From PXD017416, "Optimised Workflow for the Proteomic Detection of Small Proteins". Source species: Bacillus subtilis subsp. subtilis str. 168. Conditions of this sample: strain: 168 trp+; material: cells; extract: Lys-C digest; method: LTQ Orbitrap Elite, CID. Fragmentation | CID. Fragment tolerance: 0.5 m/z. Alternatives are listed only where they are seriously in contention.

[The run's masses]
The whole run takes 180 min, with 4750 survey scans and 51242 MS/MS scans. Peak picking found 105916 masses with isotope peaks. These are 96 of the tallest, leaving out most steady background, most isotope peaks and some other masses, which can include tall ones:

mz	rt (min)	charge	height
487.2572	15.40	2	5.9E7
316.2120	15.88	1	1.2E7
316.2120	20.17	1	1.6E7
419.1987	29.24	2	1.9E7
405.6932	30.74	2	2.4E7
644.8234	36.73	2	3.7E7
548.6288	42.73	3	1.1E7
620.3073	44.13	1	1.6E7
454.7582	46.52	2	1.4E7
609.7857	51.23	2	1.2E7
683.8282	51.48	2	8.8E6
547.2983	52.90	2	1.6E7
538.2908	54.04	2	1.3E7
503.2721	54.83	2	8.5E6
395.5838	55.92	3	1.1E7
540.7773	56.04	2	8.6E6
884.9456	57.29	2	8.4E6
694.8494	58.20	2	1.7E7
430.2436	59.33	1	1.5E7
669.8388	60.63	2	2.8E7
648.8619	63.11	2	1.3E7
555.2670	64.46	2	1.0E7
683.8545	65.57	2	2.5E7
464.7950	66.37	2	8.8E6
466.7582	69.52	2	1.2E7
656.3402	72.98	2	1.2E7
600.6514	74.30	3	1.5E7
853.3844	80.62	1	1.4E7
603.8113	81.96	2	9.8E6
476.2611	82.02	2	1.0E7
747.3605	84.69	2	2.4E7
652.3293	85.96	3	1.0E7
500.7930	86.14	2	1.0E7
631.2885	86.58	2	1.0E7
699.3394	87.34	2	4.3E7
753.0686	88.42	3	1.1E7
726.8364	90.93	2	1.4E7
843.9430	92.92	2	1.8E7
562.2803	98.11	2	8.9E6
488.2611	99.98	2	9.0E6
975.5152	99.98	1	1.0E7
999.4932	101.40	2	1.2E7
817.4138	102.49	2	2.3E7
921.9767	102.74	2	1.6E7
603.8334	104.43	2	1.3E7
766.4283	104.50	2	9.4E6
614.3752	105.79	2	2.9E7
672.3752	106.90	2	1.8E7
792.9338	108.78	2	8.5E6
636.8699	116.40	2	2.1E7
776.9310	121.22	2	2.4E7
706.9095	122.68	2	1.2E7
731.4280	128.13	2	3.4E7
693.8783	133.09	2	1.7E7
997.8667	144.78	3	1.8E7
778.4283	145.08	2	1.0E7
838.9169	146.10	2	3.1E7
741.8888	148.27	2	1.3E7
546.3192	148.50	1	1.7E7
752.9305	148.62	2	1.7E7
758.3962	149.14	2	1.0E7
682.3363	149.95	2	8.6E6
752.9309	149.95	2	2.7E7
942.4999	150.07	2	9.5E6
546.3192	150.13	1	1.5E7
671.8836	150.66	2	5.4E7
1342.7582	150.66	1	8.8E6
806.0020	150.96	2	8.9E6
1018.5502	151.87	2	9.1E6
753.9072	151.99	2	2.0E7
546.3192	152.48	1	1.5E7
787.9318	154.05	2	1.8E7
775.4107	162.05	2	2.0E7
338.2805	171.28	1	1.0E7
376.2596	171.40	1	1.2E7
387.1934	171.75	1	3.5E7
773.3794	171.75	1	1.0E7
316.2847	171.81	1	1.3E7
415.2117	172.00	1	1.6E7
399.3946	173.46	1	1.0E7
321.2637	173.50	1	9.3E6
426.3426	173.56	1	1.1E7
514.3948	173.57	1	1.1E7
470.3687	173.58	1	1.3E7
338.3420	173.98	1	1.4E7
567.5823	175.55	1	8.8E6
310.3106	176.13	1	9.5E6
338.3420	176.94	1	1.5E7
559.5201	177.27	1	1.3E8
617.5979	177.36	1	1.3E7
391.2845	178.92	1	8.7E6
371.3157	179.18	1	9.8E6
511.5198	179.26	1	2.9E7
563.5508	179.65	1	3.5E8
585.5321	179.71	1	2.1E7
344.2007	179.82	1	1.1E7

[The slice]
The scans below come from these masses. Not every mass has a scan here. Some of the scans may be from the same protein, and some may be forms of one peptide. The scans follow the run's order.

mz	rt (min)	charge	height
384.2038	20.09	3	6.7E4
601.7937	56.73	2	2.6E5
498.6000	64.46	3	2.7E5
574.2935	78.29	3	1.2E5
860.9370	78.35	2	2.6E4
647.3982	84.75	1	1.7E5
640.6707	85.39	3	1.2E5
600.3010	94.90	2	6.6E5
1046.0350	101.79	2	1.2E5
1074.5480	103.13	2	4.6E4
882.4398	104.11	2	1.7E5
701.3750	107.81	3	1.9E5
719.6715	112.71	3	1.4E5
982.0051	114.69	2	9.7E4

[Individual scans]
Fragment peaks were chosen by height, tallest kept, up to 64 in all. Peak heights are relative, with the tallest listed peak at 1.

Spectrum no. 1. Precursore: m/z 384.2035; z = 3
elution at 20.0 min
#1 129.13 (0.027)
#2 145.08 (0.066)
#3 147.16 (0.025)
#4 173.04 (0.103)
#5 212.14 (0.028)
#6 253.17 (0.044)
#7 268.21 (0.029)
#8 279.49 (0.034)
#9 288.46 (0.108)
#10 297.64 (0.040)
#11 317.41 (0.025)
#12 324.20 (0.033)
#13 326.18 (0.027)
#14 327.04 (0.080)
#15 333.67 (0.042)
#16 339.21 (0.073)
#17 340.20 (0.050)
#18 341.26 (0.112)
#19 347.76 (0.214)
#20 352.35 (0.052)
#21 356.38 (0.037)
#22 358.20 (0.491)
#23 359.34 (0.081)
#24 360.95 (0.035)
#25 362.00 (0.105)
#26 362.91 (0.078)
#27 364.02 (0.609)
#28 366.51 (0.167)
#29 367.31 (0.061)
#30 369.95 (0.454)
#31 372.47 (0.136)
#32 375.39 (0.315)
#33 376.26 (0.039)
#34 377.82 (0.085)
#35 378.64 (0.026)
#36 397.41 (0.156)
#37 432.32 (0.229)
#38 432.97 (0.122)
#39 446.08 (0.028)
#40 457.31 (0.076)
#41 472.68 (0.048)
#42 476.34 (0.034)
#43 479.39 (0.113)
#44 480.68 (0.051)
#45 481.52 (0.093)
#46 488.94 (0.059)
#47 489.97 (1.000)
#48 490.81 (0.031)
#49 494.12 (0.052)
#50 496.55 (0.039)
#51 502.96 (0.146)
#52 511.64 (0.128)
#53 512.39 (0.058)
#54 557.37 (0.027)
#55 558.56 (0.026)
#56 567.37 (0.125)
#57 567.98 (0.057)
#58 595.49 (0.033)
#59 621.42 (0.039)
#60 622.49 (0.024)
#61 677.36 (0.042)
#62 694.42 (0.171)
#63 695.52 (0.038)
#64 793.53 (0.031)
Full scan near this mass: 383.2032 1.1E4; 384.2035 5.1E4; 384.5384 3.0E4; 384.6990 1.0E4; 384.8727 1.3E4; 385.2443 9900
Marked peaks:
a1	145.08
y1	147.16
b1	173.04
y8^3	327.04
y3-17	341.26
b5^2	347.76
y3	358.20
y3+i	359.34
y6^2	375.39
b6^2	397.41
y7^2	432.32
y4	457.31
y8^2	489.97
b8^2	502.96
b4	557.37
b5	694.42
b5+i	695.52
b6	793.53
Peptide matches:
- [+43.0058]-EDIRHVPNK (highly likely)

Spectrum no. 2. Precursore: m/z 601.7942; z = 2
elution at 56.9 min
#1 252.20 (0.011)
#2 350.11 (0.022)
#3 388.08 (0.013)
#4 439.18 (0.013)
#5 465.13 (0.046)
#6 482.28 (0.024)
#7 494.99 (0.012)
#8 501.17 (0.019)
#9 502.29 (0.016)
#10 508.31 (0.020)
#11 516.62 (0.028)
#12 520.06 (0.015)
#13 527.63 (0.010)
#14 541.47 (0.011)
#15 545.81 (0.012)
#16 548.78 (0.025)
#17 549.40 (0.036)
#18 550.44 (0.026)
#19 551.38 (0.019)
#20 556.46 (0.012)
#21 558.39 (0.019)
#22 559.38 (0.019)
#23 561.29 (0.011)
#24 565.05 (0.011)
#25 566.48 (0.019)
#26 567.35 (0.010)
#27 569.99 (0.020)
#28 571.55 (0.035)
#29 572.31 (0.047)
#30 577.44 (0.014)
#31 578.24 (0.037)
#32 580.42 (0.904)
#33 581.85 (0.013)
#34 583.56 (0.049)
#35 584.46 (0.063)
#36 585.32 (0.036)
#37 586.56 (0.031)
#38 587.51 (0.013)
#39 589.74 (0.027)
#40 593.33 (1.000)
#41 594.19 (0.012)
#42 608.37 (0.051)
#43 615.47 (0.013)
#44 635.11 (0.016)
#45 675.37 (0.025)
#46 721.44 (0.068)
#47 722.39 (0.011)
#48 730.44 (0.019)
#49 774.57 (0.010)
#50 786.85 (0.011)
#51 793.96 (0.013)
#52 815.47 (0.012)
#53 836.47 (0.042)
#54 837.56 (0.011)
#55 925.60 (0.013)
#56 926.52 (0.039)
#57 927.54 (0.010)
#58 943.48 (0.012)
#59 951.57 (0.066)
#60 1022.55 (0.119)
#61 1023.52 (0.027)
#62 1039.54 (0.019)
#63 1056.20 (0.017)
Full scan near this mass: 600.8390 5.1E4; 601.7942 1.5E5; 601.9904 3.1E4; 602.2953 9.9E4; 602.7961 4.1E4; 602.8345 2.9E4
Marked peaks:
b3-17	350.11
b4-17	465.13
b4	482.28
b5-17	578.24
y5	608.37
y6	721.44
y6+i	722.39
y7	836.47
y7+i	837.56
b8-17	926.52
b8-17+i	927.54
y8	951.57
y9	1022.55
y9+i	1023.52
Peptide matches:
- [+43.0058]-HADDLGYQLK (highly likely)

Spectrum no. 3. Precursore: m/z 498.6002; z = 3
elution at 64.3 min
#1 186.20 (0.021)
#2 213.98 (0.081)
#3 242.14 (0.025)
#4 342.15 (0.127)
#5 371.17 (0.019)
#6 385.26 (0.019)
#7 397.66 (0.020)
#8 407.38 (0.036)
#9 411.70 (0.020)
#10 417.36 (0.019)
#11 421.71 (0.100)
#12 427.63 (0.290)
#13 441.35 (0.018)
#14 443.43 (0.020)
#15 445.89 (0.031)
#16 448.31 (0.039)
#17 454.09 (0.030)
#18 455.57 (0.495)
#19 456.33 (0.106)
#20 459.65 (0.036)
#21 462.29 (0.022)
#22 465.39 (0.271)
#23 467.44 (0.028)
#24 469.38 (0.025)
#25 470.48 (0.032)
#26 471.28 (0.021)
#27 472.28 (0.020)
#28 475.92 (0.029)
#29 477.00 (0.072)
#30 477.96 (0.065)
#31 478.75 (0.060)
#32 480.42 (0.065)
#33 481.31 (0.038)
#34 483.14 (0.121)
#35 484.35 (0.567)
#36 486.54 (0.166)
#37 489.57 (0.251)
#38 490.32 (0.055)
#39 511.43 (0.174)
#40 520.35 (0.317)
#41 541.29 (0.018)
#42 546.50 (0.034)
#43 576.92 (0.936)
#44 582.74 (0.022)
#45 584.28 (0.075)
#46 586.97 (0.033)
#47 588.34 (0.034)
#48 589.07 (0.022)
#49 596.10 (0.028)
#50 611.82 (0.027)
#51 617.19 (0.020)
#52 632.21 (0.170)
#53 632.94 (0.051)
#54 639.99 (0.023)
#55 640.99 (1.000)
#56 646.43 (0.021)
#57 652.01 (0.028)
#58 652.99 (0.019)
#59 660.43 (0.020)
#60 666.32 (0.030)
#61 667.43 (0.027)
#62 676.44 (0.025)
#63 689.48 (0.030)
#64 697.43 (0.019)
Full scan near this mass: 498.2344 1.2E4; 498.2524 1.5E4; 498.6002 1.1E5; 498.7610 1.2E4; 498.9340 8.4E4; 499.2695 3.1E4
Marked peaks:
a2	186.20
b2	213.98
b3	342.15
y10^3	427.63
y7^2	455.57
y11^3	465.39
y8-18^2	511.43
y8^2	520.35
y9^2	576.92
b5	584.28
y10-18^2 or y10-17^2	632.21
y10^2	640.99
y5	676.44
Peptide matches:
- [+43.0058]-GIQLEPHPFERK (highly likely)

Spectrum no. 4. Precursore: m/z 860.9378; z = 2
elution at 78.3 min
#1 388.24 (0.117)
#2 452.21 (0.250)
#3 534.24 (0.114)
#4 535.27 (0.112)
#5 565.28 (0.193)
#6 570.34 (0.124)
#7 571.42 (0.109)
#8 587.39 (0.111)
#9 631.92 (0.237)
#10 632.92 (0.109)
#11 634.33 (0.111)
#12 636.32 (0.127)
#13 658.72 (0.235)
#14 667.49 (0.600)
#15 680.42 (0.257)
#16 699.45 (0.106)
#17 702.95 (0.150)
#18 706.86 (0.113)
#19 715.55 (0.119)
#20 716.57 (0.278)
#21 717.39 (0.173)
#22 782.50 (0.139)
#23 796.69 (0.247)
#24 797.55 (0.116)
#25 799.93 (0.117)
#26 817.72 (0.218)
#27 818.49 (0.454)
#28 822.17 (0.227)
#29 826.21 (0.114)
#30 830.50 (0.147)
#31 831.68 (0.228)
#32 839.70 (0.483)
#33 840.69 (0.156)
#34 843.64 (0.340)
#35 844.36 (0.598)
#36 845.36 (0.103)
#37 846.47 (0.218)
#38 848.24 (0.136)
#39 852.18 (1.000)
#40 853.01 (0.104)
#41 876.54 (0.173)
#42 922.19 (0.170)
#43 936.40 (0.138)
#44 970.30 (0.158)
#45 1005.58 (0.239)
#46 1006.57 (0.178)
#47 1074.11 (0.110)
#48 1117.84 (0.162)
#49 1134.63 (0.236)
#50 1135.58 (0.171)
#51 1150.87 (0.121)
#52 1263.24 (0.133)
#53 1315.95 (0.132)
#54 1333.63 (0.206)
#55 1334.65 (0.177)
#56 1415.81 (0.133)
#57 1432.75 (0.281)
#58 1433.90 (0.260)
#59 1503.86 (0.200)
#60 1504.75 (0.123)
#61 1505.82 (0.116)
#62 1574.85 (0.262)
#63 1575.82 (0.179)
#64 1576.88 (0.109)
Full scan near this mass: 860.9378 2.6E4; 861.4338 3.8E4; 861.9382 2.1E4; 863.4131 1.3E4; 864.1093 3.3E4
Marked peaks:
y4	388.24
y6	587.39
b10^2	667.49
y7-17	699.45
y7	716.57
y13^2	796.69
parent-18^2	852.18
b6	876.54
b7	1005.58
b7+i	1006.57
b8	1134.63
b8+i	1135.58
b10	1333.63
b10+i	1334.65
b11-17	1415.81
b11	1432.75
b11+i	1433.90
b12	1503.86
b12+i	1504.75
b13	1574.85
b13+i	1575.82
Peptide matches:
- EYWRQLEEQAVAAK (highly likely)

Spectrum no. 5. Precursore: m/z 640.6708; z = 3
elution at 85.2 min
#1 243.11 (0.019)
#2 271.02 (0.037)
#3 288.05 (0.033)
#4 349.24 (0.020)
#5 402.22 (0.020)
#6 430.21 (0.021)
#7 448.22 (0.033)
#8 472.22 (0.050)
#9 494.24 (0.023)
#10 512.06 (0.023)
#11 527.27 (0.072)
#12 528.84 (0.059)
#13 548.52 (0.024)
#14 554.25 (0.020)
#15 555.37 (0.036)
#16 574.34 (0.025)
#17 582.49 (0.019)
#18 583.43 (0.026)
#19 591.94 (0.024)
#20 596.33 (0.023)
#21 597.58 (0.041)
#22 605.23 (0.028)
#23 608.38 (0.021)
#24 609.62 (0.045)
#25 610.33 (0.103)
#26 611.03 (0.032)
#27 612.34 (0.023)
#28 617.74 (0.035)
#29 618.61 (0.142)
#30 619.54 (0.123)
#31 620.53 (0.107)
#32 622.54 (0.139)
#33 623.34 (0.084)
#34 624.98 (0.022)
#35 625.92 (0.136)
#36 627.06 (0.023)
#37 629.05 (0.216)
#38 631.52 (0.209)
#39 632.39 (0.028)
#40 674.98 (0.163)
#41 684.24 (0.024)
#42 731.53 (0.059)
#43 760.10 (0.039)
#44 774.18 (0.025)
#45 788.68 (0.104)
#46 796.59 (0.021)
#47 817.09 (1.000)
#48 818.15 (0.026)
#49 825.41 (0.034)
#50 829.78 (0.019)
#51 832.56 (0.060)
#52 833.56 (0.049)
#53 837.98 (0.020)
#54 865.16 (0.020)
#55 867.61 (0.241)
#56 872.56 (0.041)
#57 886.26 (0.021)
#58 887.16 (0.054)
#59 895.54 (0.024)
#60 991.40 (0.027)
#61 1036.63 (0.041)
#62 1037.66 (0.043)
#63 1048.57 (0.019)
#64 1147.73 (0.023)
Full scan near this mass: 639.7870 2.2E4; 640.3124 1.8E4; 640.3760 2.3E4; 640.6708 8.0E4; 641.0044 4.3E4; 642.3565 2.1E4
Marked peaks:
b2	288.05
b4	402.22
y8^2	472.22
y9^2	528.84
b6-18	554.25
y10^2	610.33
y11^2	674.98
y12^2	731.53
y13^2	760.10
y14^2	788.68
y15^2	817.09
y16^2	867.61
Peptide matches:
- WTGGGIEYIGRIDQQVK (almost certain)

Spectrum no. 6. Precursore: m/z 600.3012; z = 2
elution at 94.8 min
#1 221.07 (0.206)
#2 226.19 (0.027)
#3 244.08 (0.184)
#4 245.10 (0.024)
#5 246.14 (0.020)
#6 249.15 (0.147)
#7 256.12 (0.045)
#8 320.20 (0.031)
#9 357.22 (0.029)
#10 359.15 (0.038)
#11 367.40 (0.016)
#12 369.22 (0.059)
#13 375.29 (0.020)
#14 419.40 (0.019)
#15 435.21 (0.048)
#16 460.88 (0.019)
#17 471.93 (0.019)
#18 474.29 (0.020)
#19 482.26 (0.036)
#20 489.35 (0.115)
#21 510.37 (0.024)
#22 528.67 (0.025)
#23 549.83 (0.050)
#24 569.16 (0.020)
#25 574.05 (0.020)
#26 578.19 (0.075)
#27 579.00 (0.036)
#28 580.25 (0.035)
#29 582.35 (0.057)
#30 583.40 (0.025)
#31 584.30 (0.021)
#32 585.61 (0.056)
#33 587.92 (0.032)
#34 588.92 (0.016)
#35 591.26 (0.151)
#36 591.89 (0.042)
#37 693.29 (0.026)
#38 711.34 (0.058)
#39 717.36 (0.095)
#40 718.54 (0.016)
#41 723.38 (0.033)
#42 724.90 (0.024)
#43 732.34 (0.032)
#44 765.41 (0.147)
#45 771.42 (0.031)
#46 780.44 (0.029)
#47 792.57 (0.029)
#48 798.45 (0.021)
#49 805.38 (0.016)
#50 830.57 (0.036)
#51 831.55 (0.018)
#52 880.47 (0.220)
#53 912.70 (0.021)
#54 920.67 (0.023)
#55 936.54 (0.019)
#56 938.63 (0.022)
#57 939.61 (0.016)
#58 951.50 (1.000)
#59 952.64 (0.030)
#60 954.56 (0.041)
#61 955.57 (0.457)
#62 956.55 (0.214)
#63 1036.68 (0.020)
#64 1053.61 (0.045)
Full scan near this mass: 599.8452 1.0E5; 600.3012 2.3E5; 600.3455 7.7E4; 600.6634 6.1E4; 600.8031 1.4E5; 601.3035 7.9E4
Marked peaks:
a2	221.07
b2	249.15
b3	320.20
y3-18	357.22
y3	375.29
b4	435.21
y4	489.35
y9^2	549.83
parent-18^2	591.26
b6-18	693.29
b6	711.34
y6	765.41
y7	880.47
y8	951.50
y8+i	952.64
b8	954.56
b9	1053.61
Peptide matches:
- TFADYLNEVK (almost certain)

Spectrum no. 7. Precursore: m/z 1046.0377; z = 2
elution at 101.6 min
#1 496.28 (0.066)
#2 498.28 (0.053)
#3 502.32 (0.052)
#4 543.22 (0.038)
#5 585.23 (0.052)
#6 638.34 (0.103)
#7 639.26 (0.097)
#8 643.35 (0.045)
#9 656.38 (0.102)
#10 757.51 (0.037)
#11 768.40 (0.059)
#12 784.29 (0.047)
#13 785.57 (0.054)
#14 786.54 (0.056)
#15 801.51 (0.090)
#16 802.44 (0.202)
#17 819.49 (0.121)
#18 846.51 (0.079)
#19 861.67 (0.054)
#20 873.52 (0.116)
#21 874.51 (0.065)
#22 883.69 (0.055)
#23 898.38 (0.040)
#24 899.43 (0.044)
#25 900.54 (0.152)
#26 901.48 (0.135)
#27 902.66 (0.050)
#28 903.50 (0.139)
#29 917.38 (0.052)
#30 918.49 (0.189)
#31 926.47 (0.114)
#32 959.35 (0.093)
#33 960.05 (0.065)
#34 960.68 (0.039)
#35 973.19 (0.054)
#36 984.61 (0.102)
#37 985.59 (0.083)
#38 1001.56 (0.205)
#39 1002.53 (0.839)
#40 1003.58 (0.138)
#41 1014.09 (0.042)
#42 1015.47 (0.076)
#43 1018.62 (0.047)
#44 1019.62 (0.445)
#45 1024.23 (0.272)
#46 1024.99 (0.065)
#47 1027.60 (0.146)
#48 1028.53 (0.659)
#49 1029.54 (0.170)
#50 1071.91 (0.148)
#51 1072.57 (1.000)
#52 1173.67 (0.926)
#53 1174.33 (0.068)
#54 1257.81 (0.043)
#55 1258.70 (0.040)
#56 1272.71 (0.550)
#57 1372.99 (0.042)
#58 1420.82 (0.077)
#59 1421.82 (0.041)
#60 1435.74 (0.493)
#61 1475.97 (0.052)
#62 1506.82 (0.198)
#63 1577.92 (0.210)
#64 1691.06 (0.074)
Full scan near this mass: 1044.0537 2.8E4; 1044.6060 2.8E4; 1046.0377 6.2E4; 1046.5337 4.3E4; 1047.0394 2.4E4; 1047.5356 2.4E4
Marked peaks:
b6-18	496.28
b7	585.23
b8-18	638.34
b8	656.38
b9-18	801.51
b9-17	802.44
b9	819.49
y8	846.51
b10-18	900.54
b10	918.49
b11-18	1001.56
b11-17	1002.53
b11-17+i	1003.58
b11	1019.62
y10	1072.57
y11	1173.67
y12	1272.71
y13	1435.74
y14	1506.82
y15	1577.92
y16	1691.06
Peptide matches:
- GGNTAIAAYVTPESADIEALK (highly likely)

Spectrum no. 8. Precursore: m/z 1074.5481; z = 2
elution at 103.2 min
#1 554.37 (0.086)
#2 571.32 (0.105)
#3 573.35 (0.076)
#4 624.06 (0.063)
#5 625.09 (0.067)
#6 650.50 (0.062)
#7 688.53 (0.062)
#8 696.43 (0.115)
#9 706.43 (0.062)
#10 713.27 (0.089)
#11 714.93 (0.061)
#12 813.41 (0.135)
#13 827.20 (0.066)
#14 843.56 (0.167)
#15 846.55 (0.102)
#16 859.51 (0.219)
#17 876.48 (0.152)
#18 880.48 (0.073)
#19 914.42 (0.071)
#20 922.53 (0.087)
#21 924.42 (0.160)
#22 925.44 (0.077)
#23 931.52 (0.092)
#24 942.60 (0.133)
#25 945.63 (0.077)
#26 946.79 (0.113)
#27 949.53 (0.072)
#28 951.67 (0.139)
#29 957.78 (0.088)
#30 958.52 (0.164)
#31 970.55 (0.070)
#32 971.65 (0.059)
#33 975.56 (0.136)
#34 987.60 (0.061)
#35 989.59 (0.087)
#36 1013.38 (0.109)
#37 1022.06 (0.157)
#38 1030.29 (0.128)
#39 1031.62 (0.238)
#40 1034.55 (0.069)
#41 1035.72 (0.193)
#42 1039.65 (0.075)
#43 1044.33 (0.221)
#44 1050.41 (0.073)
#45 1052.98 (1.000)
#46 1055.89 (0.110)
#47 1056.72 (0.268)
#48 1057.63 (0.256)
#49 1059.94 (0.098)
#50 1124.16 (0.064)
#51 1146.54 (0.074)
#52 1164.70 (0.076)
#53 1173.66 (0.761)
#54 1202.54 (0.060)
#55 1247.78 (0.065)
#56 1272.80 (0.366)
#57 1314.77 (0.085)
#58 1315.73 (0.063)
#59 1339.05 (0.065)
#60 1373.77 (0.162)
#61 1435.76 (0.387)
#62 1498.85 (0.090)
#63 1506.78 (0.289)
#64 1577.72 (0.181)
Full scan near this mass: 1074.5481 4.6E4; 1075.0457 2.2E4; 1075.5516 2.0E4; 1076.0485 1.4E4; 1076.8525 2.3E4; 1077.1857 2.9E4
Marked peaks:
b6-17	554.37
b6	571.32
y5	573.35
y6	688.53
b8-17	696.43
b8	713.27
y8	846.55
b9-17	859.51
b9	876.48
b10-17 or y9-17	958.52
y9 or b10	975.56
y11	1173.66
y12	1272.80
y13	1435.76
y14	1506.78
y15	1577.72
Peptide matches:
- [+57.0215]-GGNTAIAAYVTPESADIEALK (about even)

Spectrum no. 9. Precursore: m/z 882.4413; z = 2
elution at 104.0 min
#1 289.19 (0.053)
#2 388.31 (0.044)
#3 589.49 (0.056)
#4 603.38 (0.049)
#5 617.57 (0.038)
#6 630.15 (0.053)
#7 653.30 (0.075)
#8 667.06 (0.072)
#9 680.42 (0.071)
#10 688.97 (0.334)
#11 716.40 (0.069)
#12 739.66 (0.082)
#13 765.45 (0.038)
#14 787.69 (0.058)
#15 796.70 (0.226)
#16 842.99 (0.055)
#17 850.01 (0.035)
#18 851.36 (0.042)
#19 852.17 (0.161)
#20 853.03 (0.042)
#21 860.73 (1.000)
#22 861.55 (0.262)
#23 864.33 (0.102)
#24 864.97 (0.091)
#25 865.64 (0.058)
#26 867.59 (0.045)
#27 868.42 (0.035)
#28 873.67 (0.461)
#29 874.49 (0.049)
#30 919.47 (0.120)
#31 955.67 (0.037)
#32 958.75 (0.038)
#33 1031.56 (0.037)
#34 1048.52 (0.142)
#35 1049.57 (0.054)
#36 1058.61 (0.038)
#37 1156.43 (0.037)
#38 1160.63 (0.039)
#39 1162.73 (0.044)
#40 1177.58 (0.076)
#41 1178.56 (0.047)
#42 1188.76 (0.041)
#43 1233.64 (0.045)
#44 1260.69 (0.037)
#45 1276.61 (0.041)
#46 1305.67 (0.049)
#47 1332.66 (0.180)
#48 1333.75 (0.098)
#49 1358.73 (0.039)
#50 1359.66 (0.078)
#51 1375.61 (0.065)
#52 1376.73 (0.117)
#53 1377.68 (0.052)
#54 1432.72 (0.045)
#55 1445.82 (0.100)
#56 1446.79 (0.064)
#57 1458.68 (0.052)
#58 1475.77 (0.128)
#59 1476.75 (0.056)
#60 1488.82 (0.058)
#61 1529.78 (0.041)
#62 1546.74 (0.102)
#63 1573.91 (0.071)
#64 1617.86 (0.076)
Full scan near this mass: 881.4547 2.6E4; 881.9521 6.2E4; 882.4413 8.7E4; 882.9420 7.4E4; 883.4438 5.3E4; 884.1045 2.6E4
Compared with scan 4, this peptide measures about 43.01 Da heavier. The peaks in common include scan 4's y4, y7 and y13^2. Moved by the same mass, divided by the ion's charge: that scan's b6 to 919.47, b7 to 1048.52, b8 to 1177.58, b10 to 1376.73, b10^2 to 688.97.
Marked peaks:
y3	289.19
y4	388.31
b10^2	688.97
y7	716.40
y13^2	796.70
parent-18^2	873.67
b6	919.47
b7-17	1031.56
b7	1048.52
b7+i	1049.57
b8-17	1160.63
b8	1177.58
b8+i	1178.56
b9	1305.67
b10-18	1358.73
b10-17	1359.66
b10	1376.73
b10+i	1377.68
b11-17	1458.68
b11	1475.77
b11+i	1476.75
b12-17	1529.78
b12	1546.74
y13-18	1573.91
b13	1617.86
Peptide matches:
- [+43.0058]-EYWRQLEEQAVAAK (highly likely)

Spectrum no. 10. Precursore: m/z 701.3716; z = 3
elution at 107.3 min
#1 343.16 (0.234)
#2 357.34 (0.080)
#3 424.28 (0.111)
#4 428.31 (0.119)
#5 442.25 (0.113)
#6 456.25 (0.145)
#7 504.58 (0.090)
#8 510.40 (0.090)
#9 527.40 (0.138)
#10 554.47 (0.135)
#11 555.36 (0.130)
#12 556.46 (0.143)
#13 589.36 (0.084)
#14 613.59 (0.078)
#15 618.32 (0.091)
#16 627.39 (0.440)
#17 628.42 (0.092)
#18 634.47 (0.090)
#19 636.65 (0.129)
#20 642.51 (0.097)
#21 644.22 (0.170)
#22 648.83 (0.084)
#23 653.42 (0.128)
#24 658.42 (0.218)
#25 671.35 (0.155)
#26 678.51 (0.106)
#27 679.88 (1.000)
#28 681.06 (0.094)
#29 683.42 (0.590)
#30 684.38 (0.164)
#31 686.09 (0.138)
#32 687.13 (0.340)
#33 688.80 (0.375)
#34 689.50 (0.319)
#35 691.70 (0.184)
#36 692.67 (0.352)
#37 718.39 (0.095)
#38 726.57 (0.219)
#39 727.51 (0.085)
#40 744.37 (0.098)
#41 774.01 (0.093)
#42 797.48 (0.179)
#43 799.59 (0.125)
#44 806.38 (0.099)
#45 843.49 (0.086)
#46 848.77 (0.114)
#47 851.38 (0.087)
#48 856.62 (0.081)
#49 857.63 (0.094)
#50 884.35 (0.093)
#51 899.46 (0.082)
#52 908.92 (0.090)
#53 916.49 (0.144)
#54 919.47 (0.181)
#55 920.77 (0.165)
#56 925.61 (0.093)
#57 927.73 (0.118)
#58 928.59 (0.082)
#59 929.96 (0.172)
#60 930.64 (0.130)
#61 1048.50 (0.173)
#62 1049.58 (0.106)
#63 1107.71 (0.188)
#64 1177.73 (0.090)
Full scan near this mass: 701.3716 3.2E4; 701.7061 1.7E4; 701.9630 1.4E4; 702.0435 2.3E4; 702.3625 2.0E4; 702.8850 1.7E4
Compared with scan 9, this peptide measures about 338.22 Da heavier. The peaks in common include scan 9's b6, b7, b8 and b10^2. Moved by the same mass: that scan's y3 to 627.39 (y6 here), y4 to 726.57 (y7 here).
Marked peaks:
y3	357.34
y5	556.46
b8^2	589.36
y6	627.39
y6+i	628.42
y12^2	648.83
b9^2	653.42
b4	678.51
b10-18^2	679.88
b10^2	688.80
y7	726.57
y7+i	727.51
b12^2	774.01
y8	797.48
b5	806.38
y15^2	884.35
b6	919.47
y9	925.61
b15^2	929.96
b7	1048.50
b7+i	1049.58
b8	1177.73
Peptide matches:
- [+43.0058]-EYWRQLEEQAVAAKLPK (more likely than not)

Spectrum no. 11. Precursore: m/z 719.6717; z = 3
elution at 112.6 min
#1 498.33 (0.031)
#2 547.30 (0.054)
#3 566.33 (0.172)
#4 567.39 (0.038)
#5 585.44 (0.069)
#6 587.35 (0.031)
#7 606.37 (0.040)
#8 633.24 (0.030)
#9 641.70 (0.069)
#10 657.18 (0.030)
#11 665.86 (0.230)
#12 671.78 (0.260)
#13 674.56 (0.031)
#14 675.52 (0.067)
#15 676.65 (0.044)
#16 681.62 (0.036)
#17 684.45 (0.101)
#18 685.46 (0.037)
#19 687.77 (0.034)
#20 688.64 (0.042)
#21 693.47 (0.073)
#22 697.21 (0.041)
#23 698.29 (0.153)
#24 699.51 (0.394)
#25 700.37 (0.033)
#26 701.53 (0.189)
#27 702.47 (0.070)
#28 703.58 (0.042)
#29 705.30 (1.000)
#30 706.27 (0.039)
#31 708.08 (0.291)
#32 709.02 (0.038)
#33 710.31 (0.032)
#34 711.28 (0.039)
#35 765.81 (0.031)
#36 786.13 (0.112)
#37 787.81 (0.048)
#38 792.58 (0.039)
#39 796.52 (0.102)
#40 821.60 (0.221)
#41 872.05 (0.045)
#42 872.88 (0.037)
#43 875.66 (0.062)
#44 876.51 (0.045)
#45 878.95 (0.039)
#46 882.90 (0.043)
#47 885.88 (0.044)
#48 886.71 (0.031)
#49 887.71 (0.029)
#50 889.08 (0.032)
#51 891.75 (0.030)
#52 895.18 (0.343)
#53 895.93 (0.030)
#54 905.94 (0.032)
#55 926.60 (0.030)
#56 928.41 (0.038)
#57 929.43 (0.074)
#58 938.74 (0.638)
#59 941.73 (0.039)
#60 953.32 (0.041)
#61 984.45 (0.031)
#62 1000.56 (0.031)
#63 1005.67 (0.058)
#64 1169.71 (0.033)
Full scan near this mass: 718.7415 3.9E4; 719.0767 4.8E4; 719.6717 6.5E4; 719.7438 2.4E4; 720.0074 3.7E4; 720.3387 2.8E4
Marked peaks:
y5	566.33
y5+i	567.39
b5	587.35
b11-18^2 or y17-18^3	665.86
y17^3	671.78
b6-18	698.29
y13^2	786.13
b13^2	796.52
y14^2	821.60
y15^2	895.18
y16^2	938.74
Peptide matches:
- [+43.0058]-THSFAEYAERLQDFANSK (highly likely)

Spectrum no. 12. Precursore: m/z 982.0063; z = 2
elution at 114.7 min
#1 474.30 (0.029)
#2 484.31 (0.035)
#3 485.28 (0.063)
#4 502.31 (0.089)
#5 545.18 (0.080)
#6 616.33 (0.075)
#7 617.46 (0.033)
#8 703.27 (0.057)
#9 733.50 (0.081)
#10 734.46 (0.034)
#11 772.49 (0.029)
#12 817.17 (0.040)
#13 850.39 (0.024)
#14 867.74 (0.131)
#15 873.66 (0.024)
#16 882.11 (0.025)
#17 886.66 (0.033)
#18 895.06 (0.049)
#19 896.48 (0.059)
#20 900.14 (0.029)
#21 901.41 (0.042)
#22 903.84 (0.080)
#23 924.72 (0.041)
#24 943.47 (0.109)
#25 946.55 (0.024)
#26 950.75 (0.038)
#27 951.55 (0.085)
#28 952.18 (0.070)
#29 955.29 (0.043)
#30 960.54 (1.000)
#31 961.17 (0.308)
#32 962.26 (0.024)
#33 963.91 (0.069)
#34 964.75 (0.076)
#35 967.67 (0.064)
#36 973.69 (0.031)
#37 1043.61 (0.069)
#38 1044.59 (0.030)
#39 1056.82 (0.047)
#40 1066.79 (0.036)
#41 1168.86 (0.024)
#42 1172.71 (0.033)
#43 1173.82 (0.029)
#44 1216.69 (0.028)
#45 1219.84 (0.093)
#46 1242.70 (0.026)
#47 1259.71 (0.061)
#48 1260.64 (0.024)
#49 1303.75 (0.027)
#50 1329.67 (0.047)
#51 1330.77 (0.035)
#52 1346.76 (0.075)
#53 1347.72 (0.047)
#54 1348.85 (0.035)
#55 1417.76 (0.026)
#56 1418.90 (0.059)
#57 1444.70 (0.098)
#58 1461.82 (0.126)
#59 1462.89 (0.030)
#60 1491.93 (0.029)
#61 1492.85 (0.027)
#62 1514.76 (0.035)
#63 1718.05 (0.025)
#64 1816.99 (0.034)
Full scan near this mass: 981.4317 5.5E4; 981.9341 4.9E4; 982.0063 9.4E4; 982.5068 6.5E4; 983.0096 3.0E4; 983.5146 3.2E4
Marked peaks:
a5	474.30
b5 or y4	502.31
y15^2	817.17
y16^2	867.74
y7	886.66
y8	943.47
y9	1056.82
b11-17	1216.69
y10	1219.84
b12-17	1329.67
b12	1346.76
b12+i	1347.72
b13-17	1444.70
b13 or y12	1461.82
b15	1718.05
b16	1816.99
Peptide matches:
- [+43.0058]-WTGGGIEYIGRIDQQVK (highly likely)

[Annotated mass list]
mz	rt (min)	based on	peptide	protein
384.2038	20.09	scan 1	[+43.0058]-EDIRHVPNK	srfAA
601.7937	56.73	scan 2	[+43.0058]-HADDLGYQLK	srfAA
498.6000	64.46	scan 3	[+43.0058]-GIQLEPHPFERK	srfAA
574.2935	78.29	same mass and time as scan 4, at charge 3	EYWRQLEEQAVAAK	srfAA
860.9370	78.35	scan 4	EYWRQLEEQAVAAK	srfAA
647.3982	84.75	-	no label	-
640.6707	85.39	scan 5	WTGGGIEYIGRIDQQVK	srfAA
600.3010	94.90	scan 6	TFADYLNEVK	srfAA
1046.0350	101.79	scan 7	GGNTAIAAYVTPESADIEALK	srfAA
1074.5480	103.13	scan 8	[+57.0215]-GGNTAIAAYVTPESADIEALK (only a guess)	srfAA, if the peptide is right
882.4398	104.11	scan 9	[+43.0058]-EYWRQLEEQAVAAK	srfAA
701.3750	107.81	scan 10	[+43.0058]-EYWRQLEEQAVAAKLPK (uncertain)	srfAA, if the peptide is right
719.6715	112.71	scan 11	[+43.0058]-THSFAEYAERLQDFANSK	srfAA
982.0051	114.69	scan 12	[+43.0058]-WTGGGIEYIGRIDQQVK	srfAA

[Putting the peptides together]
- Scans 1, 2, 3, 4, 5, 6, 7, 9, 11 and 12: 8 peptides of Surfactin synthase subunit 1 (srfAA, P27206). These scans cover residues 2390-2399, 2450-2461, 2920-2936, 2969-2989, 3289-3306, 3313-3326, 3426-3435 and 3439-3447 of its 3587 residues. Scans 8 and 10 may belong here too.